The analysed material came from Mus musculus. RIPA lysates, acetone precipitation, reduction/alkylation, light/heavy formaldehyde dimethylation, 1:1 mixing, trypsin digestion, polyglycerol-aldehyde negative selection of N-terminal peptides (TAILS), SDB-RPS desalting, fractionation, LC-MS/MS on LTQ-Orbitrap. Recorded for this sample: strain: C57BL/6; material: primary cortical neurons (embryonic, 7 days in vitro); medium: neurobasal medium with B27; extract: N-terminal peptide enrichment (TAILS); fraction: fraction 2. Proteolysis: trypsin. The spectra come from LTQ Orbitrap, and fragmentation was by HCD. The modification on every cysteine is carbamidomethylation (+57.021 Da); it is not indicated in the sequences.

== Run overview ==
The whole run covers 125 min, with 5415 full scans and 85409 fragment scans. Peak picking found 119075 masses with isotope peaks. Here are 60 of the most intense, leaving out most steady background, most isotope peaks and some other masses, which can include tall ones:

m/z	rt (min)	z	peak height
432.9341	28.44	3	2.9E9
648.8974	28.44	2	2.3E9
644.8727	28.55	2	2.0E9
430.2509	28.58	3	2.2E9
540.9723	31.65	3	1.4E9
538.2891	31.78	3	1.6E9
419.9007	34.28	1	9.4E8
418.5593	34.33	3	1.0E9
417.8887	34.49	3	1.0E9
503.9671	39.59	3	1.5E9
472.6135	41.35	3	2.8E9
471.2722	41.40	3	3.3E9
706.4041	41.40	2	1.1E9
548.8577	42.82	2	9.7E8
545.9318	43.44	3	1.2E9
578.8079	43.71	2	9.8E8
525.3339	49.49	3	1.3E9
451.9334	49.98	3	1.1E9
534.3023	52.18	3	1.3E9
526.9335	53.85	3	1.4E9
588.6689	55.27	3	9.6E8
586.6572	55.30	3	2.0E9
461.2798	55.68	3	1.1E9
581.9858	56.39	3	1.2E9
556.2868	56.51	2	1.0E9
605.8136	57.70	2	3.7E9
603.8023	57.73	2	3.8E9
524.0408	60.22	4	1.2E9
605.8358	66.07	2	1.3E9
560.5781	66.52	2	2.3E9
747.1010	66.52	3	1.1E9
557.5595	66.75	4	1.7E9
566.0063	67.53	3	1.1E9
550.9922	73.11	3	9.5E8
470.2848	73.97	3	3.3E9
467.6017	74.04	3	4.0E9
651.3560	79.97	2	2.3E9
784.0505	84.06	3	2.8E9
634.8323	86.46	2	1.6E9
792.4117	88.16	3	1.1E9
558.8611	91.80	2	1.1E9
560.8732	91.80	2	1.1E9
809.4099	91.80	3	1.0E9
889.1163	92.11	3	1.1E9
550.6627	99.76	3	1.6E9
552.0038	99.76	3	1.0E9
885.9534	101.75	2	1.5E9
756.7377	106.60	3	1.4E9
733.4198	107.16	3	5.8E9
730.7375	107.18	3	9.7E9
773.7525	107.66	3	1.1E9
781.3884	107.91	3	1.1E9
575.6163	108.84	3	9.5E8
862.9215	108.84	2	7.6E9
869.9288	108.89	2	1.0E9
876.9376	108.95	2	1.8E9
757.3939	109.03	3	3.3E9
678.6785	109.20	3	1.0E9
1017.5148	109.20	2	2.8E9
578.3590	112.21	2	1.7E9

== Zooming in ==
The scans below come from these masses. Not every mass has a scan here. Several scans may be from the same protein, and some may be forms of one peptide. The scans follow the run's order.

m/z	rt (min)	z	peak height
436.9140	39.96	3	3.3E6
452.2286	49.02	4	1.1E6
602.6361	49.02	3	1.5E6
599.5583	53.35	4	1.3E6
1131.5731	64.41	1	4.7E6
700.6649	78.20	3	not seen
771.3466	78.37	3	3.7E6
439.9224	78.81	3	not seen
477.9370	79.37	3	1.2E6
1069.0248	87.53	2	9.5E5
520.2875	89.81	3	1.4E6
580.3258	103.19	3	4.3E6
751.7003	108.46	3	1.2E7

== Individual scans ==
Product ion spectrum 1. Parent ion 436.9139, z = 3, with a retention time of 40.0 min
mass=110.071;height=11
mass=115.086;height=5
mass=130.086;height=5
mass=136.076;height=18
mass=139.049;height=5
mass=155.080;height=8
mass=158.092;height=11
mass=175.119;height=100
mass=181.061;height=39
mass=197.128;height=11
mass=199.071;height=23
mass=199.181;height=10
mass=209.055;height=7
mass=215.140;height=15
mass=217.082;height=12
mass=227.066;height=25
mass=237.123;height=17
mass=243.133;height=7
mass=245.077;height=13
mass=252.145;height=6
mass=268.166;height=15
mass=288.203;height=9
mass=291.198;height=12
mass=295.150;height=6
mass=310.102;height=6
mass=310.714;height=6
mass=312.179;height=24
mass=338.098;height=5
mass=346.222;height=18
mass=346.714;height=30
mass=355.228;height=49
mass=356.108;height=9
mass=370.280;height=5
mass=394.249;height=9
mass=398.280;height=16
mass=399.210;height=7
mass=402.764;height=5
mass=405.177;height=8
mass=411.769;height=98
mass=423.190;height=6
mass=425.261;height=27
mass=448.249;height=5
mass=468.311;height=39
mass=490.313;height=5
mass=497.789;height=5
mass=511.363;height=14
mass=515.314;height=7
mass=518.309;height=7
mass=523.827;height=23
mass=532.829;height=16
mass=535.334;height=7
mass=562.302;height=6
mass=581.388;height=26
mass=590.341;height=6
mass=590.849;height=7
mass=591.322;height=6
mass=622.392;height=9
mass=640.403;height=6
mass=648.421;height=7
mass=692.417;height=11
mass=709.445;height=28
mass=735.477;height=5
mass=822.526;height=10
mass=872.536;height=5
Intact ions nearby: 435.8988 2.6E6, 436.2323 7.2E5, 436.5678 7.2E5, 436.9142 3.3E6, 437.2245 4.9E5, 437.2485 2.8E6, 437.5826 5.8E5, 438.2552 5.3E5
Interpretation: EDELIQK(me2)IHR
Probability correct: 90%
Protein: bMERB domain-containing protein 1 (Bmerb1, Q8R1Y2)
Fragment assignments:
- 175.119: y1
- 312.179: y2
- 425.261: y3
- 581.388: y4
- 291.198: y4 2+
- 709.445: y5
- 355.228: y5 2+
- 822.526: y6
- 411.769: y6 2+
- 468.311: y7 2+
- 532.829: y8 2+
- 590.341: y9 2+
- 245.077: b2
- 158.092: y1-NH3
- 295.150: y2-NH3
- 692.417: y5-NH3
- 346.714: y5-NH3 2+
- 523.827: y8-H2O 2+
- 227.066: b2-H2O
- 356.108: b3-H2O
- 217.082: a2
- 215.140: int(EL-CO)
- 243.133: int(EL)
- 511.363: int(LIQK(me2))
- 535.334: int(QK(me2)IH)
- 110.071: imm H

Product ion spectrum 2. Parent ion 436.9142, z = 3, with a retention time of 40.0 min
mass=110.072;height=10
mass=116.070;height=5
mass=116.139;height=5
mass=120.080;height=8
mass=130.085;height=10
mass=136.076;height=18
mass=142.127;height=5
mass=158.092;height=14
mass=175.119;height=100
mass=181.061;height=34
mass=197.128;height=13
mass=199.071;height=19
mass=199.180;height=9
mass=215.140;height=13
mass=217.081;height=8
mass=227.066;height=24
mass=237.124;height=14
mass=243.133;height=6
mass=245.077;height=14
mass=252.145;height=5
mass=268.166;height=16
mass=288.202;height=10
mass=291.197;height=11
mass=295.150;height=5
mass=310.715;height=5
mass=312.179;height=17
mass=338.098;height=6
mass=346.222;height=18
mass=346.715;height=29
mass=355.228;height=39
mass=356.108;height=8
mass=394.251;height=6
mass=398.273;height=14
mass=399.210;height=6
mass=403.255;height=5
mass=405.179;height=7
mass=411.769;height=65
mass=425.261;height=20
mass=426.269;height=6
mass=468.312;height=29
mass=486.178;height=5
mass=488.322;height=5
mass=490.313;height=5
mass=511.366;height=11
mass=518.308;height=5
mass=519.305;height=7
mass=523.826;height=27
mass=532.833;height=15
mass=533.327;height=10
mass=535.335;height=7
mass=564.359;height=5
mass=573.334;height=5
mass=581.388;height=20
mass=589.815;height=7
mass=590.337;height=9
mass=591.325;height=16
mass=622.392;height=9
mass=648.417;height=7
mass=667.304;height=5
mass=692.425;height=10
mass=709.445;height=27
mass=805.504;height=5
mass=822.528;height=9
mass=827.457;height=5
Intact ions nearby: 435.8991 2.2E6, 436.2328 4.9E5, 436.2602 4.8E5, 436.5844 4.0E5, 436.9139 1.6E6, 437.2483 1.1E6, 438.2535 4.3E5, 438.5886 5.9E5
The same precursor as scan 1 and at about the same time. Recurring here: scan 1's y4, y4 2+, y5, y5 2+, y6, y6 2+, y7 2+ and y8 2+.
Interpretation: EDELIQK(me2)IHR
Probability correct: 90%
Protein: bMERB domain-containing protein 1 (Bmerb1, Q8R1Y2)
Fragment assignments:
- 175.119: y1
- 312.179: y2
- 425.261: y3
- 581.388: y4
- 291.197: y4 2+
- 709.445: y5
- 355.228: y5 2+
- 822.528: y6
- 411.769: y6 2+
- 468.312: y7 2+
- 532.833: y8 2+
- 245.077: b2
- 158.092: y1-NH3
- 295.150: y2-NH3
- 564.359: y4-NH3
- 692.425: y5-NH3
- 346.715: y5-NH3 2+
- 805.504: y6-NH3
- 403.255: y6-NH3 2+
- 523.826: y8-H2O 2+
- 227.066: b2-H2O
- 356.108: b3-H2O
- 217.081: a2
- 215.140: int(EL-CO)
- 243.133: int(EL)
- 398.273: int(IQK(me2))
- 535.335: int(QK(me2)IH)
- 110.072: imm H

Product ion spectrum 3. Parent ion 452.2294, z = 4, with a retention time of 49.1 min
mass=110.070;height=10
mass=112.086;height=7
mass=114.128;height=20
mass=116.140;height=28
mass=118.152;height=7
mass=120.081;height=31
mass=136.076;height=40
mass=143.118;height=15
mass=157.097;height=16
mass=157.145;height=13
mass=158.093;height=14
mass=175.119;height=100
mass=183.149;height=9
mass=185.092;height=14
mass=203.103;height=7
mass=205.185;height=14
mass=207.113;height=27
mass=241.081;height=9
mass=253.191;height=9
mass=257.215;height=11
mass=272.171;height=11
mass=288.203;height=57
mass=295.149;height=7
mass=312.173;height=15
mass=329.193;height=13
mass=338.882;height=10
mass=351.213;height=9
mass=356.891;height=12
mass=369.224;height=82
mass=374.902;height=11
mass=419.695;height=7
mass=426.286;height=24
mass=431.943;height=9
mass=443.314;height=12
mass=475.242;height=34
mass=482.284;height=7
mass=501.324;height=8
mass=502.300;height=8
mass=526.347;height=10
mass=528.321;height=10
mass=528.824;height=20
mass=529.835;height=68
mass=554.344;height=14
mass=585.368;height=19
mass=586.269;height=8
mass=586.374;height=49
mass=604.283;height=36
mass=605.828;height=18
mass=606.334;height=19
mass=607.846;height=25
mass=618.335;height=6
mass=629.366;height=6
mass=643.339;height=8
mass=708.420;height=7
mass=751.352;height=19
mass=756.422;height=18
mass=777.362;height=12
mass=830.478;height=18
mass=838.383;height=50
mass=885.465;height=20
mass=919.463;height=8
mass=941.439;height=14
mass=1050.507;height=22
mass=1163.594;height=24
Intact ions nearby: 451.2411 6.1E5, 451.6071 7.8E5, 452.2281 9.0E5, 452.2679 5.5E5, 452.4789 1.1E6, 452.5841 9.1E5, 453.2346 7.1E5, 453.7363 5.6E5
Interpretation: (me2)-RLQQEDGISFEYHR
Probability correct: 90%
Protein: Carboxypeptidase E (Cpe, Q00493)
Fragment assignments:
- 175.119: y1
- 475.242: y3
- 604.283: y4
- 751.352: y5
- 838.383: y6
- 419.695: y6 2+
- 426.286: b3
- 554.344: b4
- 158.093: y1-NH3
- 295.149: y2-NH3
- 586.269: y4-H2O
- 157.145: a1
- 526.347: a4
- 110.070: imm H
- 112.086: imm R-NH3
- 120.081: imm F
- 136.076: imm Y

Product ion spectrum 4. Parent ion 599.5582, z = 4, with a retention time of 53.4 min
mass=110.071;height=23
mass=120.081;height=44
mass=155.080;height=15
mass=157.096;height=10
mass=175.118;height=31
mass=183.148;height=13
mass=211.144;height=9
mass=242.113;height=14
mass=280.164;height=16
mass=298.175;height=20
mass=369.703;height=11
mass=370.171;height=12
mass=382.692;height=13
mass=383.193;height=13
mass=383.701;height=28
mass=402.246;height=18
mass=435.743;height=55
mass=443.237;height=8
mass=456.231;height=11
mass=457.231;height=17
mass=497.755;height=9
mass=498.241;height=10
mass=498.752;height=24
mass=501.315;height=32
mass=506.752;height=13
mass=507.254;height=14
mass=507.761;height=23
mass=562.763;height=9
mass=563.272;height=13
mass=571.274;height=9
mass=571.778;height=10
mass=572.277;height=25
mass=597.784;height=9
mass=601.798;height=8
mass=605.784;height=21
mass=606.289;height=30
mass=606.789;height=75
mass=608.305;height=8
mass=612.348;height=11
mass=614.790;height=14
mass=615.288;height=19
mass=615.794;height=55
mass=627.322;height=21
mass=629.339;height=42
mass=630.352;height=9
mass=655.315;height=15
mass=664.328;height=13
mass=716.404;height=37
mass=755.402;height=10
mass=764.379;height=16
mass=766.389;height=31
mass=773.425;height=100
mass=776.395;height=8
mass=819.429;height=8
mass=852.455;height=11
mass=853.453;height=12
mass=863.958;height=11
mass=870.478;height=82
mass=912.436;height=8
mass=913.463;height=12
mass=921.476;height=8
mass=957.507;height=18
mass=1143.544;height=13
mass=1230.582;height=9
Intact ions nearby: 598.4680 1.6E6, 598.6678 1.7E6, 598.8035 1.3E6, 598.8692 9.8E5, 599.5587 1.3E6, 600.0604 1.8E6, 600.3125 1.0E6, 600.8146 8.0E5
Interpretation: no confident match

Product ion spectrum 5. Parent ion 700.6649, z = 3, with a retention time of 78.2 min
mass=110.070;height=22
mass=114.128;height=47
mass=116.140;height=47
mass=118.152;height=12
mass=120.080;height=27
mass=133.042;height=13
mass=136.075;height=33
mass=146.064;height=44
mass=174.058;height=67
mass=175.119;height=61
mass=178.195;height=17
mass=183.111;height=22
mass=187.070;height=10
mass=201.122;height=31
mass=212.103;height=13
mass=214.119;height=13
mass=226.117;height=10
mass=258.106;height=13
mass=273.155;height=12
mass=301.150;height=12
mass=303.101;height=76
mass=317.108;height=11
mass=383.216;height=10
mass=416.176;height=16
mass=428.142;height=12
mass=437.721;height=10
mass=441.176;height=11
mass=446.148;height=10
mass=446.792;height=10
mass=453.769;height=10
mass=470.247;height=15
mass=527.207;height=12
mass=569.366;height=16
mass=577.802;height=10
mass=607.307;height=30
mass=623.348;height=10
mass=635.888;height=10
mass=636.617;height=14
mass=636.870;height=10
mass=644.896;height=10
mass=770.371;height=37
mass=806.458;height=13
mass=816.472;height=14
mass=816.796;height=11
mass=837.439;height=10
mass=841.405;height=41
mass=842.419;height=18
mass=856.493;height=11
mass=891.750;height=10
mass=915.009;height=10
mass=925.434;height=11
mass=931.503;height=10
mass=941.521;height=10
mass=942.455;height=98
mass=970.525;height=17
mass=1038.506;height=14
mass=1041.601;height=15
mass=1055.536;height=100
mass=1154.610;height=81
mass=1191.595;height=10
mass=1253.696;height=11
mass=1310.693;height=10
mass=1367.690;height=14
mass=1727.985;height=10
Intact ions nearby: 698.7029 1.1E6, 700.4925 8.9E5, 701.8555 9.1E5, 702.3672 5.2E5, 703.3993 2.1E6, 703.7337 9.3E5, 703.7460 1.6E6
Interpretation: (ac)-MEVEDSGGVVLTAYHSHAR
Probability correct: 99%
Protein: Rho GTPase-activating protein 28 (Arhgap28, Q8BN58)
Fragment assignments:
- 175.119: y1
- 383.216: y3
- 470.247: y4
- 607.307: y5
- 770.371: y6
- 841.405: y7
- 942.455: y8
- 1055.536: y9
- 1154.610: y10
- 577.802: y10 2+
- 1310.693: y12
- 174.058: b1
- 303.101: b2
- 925.434: y8-NH3
- 1038.506: y9-NH3
- 146.064: a1
- 214.119: int(GGV)
- 301.150: int(SGGV)
- 317.108: int(DSGG)
- 110.070: imm H
- 136.075: imm Y

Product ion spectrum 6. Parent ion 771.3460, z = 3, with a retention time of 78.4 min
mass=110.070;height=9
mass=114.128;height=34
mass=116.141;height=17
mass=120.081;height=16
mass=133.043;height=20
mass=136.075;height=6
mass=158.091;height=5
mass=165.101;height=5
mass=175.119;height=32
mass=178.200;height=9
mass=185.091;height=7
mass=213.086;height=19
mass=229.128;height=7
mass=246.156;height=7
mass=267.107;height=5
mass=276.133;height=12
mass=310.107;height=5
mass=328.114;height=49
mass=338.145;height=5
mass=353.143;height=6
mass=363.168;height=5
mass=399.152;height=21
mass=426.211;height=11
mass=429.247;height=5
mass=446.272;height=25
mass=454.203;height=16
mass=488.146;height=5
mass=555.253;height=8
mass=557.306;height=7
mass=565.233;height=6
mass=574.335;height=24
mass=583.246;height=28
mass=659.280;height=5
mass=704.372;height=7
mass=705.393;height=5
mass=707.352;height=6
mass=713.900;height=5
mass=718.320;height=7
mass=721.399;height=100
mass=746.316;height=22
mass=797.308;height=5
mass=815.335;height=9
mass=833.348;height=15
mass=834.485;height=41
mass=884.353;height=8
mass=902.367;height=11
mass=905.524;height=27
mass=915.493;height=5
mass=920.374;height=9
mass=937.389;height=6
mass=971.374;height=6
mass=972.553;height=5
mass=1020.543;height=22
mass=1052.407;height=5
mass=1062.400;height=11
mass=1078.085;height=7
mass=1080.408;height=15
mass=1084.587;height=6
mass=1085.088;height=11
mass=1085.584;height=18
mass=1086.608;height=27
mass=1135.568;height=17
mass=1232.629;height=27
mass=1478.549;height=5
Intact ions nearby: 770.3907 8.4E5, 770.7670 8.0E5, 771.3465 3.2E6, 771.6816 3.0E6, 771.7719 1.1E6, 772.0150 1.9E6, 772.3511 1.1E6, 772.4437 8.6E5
Interpretation: SGTAHEYSSCPDDAIFQSLAR
Probability correct: 99%
Protein: Carboxypeptidase E (Cpe, Q00493)
Fragment assignments:
- 175.119: y1
- 246.156: y2
- 446.272: y4
- 574.335: y5
- 721.399: y6
- 834.485: y7
- 905.524: y8
- 1020.543: y9
- 1135.568: y10
- 1232.629: y11
- 454.203: b5
- 583.246: b6
- 746.316: b7
- 833.348: b8
- 920.374: b9
- 1080.408: b10
- 1478.549: b14
- 158.091: y1-NH3
- 229.128: y2-NH3
- 429.247: y4-NH3
- 557.306: y5-NH3
- 704.372: y6-NH3
- 565.233: b6-H2O
- 815.335: b8-H2O
- 902.367: b9-H2O
- 1062.400: b10-H2O
- 426.211: a5
- 555.253: a6
- 718.320: a7
- 1052.407: a10
- 185.091: int(PD-CO)
- 213.086: int(PD)
- 267.107: int(HE)
- 276.133: int(FQ)
- 328.114: int(PDD)
- 338.145: int(AHE)
- 363.168: int(FQS)
- 399.152: int(PDDA)
- 488.146: int(CPDD)
- 110.070: imm H
- 120.081: imm F
- 133.043: imm C(cam)
- 136.075: imm Y

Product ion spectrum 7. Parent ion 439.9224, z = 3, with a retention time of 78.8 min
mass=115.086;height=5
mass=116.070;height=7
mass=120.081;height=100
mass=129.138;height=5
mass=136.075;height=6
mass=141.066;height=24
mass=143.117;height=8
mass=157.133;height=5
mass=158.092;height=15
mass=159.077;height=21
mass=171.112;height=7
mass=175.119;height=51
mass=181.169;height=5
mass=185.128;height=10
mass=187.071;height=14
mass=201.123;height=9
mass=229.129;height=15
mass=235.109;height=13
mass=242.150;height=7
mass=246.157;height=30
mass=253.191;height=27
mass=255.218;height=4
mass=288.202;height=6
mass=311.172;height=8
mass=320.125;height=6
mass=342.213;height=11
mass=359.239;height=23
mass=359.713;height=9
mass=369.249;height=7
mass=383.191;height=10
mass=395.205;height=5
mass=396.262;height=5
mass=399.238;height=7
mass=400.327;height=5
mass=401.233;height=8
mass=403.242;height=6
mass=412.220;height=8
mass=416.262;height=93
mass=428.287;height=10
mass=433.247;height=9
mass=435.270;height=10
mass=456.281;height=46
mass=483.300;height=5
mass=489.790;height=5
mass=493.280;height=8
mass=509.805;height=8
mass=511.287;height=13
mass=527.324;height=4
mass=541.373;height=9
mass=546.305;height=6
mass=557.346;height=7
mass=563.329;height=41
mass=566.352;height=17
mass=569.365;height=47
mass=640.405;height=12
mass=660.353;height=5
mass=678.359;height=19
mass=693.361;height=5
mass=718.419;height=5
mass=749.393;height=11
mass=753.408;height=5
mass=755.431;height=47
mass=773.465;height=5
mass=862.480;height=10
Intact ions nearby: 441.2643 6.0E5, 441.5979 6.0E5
Interpretation: GELK(me2)LADFGLAR
Probability correct: 90%
Protein: Cyclin-dependent kinase 5 (Cdk5, P49615) (or a close relative)
Fragment assignments:
- 175.119: y1
- 246.157: y2
- 359.239: y3
- 416.262: y4
- 563.329: y5
- 678.359: y6
- 749.393: y7
- 862.480: y8
- 509.805: y9 2+
- 566.352: y10 2+
- 187.071: b2
- 456.281: b4
- 569.365: b5
- 640.405: b6
- 755.431: b7
- 158.092: y1-NH3
- 229.129: y2-NH3
- 342.213: y3-NH3
- 399.238: y4-NH3
- 546.305: y5-NH3
- 660.353: y6-H2O
- 557.346: y10-H2O 2+
- 159.077: a2
- 428.287: a4
- 541.373: a5
- 143.117: int(GL-CO)
- 157.133: int(LA-CO)
- 171.112: int(GL)
- 185.128: int(LA)
- 242.150: int(GLA)
- 320.125: int(DFG)
- 120.081: imm F

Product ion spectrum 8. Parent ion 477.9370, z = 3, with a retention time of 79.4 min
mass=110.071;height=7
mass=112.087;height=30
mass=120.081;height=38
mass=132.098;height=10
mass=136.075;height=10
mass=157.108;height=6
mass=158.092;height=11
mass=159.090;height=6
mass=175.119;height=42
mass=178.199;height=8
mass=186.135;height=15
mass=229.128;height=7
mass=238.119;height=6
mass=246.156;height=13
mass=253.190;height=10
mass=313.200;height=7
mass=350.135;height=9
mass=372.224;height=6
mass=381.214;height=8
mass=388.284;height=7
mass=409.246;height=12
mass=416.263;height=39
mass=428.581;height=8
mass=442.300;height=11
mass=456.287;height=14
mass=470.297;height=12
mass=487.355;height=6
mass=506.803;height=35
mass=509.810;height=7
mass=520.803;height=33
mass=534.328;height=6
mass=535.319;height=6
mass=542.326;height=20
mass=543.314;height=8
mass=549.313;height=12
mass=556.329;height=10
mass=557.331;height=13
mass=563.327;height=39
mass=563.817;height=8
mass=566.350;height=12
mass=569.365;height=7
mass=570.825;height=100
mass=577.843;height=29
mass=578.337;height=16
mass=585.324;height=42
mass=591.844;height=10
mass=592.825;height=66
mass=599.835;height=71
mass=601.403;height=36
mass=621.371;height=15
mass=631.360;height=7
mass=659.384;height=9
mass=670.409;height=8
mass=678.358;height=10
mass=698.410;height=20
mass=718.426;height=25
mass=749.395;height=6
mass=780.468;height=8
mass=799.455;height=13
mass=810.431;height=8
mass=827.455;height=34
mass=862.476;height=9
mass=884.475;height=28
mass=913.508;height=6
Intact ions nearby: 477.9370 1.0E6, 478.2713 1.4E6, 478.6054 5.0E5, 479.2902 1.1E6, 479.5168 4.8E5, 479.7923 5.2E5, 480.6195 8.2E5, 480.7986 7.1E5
Against scan 7, this peptide measures about 114.04 Da heavier. Recurring here: scan 7's y2, y4, y5, y6, y7, y8, y9 2+ and y10 2+.
Interpretation: NGELK(me2)LADFGLAR
Probability correct: 90%
Protein: Cyclin-dependent kinase 5 (Cdk5, P49615)
Fragment assignments:
- 175.119: y1
- 246.156: y2
- 416.263: y4
- 563.327: y5
- 678.358: y6
- 749.395: y7
- 862.476: y8
- 509.810: y9 2+
- 566.350: y10 2+
- 659.384: y12 2+
- 157.108: y1-H2O
- 158.092: y1-NH3
- 229.128: y2-NH3
- 585.324: b11-NH3 2+
- 112.087: imm R-NH3
- 120.081: imm F

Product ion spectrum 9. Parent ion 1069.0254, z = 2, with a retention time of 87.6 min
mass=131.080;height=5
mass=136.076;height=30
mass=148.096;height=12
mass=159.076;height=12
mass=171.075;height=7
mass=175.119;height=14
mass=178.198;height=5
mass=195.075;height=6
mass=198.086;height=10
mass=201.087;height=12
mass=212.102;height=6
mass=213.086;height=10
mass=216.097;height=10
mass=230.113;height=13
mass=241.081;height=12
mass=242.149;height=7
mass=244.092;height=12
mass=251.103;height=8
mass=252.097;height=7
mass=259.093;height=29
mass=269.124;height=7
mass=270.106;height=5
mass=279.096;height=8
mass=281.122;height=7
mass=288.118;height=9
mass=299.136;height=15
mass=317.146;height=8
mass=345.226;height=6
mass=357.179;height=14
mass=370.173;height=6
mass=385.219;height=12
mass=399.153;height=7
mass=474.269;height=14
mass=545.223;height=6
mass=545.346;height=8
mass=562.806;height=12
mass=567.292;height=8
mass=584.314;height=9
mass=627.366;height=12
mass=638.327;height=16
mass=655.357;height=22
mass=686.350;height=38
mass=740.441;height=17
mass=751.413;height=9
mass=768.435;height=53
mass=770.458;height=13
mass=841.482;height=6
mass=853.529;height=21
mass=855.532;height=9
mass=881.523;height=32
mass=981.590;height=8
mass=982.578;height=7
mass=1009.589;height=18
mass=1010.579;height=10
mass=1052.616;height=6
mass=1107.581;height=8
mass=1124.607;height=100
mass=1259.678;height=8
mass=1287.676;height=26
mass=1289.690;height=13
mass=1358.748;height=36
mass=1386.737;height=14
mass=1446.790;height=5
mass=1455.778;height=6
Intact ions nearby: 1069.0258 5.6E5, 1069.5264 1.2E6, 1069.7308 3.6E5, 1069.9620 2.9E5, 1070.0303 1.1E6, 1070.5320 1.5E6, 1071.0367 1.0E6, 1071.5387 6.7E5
Interpretation: R(me2)AEAQALLQDYVSTQSAEE
Probability correct: 85%
Not ruled out: none of these (prob. 15%)
Protein: Alanyl-tRNA editing protein Aarsd1 (Aarsd1, Q3THG9)
Fragment assignments:
- 385.219: b3
- 584.314: b5
- 655.357: b6
- 768.435: b7
- 881.523: b8
- 1009.589: b9
- 1124.607: b10
- 562.806: b10 2+
- 1287.676: b11
- 1386.737: b12
- 259.093: y2-H2O
- 545.223: y5-H2O
- 567.292: b5-NH3
- 638.327: b6-NH3
- 751.413: b7-NH3
- 1107.581: b10-NH3
- 1455.778: b13-H2O
- 740.441: a7
- 853.529: a8
- 981.590: a9
- 1259.678: a11
- 1358.748: a12
- 131.080: int(SA-CO)
- 159.076: int(SA)
- 198.086: int(QS-H2O)
- 201.087: int(AE)
- 212.102: int(TQ-H2O)
- 216.097: int(QS)
- 230.113: int(TQ)
- 242.149: int(LQ)
- 244.092: int(QD)
- 251.103: int(DY-CO)
- 270.106: int(SAE-H2O)
- 279.096: int(DY)
- 288.118: int(SAE)
- 299.136: int(STQ-H2O)
- 317.146: int(STQ)
- 357.179: int(LQD)
- 136.076: imm Y

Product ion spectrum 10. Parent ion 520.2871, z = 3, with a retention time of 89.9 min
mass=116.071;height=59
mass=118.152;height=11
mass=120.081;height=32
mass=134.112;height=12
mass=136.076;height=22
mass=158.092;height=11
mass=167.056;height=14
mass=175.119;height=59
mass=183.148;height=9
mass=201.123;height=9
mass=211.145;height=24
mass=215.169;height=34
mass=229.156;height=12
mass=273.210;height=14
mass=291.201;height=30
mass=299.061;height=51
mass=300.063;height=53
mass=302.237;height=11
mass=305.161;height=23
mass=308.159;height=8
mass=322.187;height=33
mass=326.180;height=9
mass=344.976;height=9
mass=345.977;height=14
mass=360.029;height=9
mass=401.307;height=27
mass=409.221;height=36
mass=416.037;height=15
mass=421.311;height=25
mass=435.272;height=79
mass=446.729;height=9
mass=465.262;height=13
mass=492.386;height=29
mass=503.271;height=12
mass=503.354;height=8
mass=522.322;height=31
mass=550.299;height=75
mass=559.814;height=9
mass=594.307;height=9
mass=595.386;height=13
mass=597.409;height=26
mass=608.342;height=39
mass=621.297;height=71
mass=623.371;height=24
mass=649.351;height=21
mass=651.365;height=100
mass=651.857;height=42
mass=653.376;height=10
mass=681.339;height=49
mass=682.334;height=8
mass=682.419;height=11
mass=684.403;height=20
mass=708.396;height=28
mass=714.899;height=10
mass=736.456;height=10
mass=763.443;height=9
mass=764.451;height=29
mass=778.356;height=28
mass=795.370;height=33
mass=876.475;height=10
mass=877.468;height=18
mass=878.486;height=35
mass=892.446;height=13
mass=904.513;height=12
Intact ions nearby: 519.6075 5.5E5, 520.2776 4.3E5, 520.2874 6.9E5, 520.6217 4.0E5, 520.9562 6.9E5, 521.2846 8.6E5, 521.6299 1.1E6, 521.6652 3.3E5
Interpretation: (me2)-DISPLLK(me2)DPDSFR
Probability correct: 90%
Protein: Adenine phosphoribosyltransferase (Aprt, P08030)
Fragment assignments:
- 175.119: y1
- 322.187: y2
- 409.221: y3
- 621.297: y5
- 892.446: y7
- 446.729: y7 2+
- 503.271: y8 2+
- 559.814: y9 2+
- 608.342: y10 2+
- 651.857: y11 2+
- 708.396: y12 2+
- 158.092: y1-NH3
- 305.161: y2-NH3
- 116.071: a1
- 229.156: a2
- 120.081: imm F

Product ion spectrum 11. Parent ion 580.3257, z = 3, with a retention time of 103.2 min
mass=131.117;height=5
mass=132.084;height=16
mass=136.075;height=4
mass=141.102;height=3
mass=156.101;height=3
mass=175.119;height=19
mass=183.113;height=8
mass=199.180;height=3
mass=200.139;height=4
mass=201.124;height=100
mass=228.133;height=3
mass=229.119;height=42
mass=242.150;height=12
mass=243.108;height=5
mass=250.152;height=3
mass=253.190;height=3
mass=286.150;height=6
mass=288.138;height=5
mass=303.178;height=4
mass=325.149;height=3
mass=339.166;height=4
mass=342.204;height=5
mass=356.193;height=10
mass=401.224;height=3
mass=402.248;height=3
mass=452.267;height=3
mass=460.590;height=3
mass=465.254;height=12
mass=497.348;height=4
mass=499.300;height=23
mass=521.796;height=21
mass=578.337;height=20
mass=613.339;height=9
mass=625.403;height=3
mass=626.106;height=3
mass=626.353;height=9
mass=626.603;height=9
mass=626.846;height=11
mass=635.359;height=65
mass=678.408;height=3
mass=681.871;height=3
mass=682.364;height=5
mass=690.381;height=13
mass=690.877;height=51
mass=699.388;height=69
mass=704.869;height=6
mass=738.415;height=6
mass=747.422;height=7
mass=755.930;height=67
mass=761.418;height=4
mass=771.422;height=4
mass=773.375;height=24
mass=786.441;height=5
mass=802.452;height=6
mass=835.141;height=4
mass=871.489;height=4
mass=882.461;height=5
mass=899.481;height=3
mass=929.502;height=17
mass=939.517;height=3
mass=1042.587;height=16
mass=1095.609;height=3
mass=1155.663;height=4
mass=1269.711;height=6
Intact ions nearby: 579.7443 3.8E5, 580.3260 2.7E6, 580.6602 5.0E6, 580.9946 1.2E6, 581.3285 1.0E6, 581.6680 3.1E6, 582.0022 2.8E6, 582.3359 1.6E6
Interpretation: DLLQNLLK(me2)CNPVQR
Probability correct: 90%
Protein: Cyclin-dependent kinase 5 (Cdk5, P49615)
Fragment assignments:
- 175.119: y1
- 303.178: y2
- 402.248: y3
- 499.300: y4
- 250.152: y4 2+
- 613.339: y5
- 773.375: y6
- 929.502: y7
- 465.254: y7 2+
- 1042.587: y8
- 521.796: y8 2+
- 1155.663: y9
- 578.337: y9 2+
- 1269.711: y10
- 635.359: y10 2+
- 699.388: y11 2+
- 755.930: y12 2+
- 229.119: b2
- 342.204: b3
- 286.150: y2-NH3
- 626.846: y10-NH3 2+
- 690.877: y11-NH3 2+
- 747.422: y12-NH3 2+
- 201.124: a2
- 200.139: int(NL-CO)
- 228.133: int(NL)
- 242.150: int(LQ)
- 243.108: int(QN)
- 356.193: int(LQN)
- 497.348: int(NLLK(me2))

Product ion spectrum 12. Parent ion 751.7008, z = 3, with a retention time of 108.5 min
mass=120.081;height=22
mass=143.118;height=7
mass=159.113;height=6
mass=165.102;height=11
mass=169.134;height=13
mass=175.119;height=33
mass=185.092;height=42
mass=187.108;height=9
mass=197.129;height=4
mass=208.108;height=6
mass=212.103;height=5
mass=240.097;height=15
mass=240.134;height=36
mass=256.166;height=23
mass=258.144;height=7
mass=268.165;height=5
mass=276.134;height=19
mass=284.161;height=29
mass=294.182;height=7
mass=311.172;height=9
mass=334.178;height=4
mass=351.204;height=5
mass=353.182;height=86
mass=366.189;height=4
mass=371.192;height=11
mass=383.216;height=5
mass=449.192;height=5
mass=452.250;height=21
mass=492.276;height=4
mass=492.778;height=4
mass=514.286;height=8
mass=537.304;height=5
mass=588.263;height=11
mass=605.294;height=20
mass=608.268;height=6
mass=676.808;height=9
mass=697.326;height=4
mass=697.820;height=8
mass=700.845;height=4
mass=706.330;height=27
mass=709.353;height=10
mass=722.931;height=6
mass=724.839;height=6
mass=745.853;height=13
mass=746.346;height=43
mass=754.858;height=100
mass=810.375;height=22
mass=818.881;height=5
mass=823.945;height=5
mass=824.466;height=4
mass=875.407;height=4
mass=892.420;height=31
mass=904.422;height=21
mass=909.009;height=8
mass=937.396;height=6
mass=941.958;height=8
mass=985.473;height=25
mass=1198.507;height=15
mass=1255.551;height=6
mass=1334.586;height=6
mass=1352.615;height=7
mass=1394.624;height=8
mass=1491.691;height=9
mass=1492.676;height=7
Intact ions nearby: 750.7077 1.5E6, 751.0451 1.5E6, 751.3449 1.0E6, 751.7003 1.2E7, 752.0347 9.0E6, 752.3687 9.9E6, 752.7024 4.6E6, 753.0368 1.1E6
Interpretation: (ac)-AAVSVFQPPVGGFSFDNCRR
Probability correct: 99%
Protein: Proteasome subunit beta type-7 (Psmb7, P70195)
Fragment assignments:
- 175.119: y1
- 605.294: y4
- 608.268: y10 2+
- 706.330: y12 2+
- 754.858: y13 2+
- 818.881: y14 2+
- 892.420: y15 2+
- 941.958: y16 2+
- 985.473: y17 2+
- 185.092: b2
- 284.161: b3
- 371.192: b4
- 588.263: y4-NH3
- 937.396: y7-NH3
- 1198.507: y10-NH3
- 1394.624: y12-NH3
- 697.326: y12-H2O 2+
- 697.820: y12-NH3 2+
- 1491.691: y13-NH3
- 745.853: y13-H2O 2+
- 746.346: y13-NH3 2+
- 810.375: y14-NH3 2+
- 353.182: b4-H2O
- 452.250: b5-H2O
- 256.166: a3
- 159.113: int(VS-CO)
- 169.134: int(PV-CO)
- 187.108: int(VS)
- 197.129: int(PV)
- 240.134: int(AVS-H2O)
- 258.144: int(AVS)
- 276.134: int(FQ)
- 294.182: int(PPV)
- 311.172: int(PVGG)
- 334.178: int(SVF)
- 351.204: int(PPVG)
- 120.081: imm F

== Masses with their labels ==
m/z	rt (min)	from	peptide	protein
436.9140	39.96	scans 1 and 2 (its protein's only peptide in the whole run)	EDELIQK(me2)IHR	Bmerb1 (rests on one peptide)
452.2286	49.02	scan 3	(me2)-RLQQEDGISFEYHR	Cpe
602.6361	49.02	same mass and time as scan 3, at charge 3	(me2)-RLQQEDGISFEYHR	Cpe
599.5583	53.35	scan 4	not assigned	-
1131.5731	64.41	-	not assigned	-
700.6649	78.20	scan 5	(ac)-MEVEDSGGVVLTAYHSHAR	Arhgap28
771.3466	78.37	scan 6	SGTAHEYSSCPDDAIFQSLAR	Cpe
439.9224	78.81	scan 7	GELK(me2)LADFGLAR	Cdk5 (or a close relative)
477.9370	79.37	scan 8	NGELK(me2)LADFGLAR	Cdk5
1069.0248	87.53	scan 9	R(me2)AEAQALLQDYVSTQSAEE	Aarsd1
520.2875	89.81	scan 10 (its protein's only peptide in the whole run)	(me2)-DISPLLK(me2)DPDSFR	Aprt (rests on one peptide)
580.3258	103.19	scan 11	DLLQNLLK(me2)CNPVQR	Cdk5
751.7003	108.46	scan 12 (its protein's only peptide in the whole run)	(ac)-AAVSVFQPPVGGFSFDNCRR	Psmb7 (rests on one peptide)

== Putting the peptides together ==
- Scans 3 and 6: 2 peptides of Carboxypeptidase E (Cpe, Q00493). These scans cover residues 42-55 and 263-283 of its 476 residues.
- Scans 7, 8 and 11: 3 peptides of Cyclin-dependent kinase 5 (Cdk5, P49615). These scans cover residues 137-149 and 261-274 of its 292 residues. 1 of the peptides could also come from a close relative.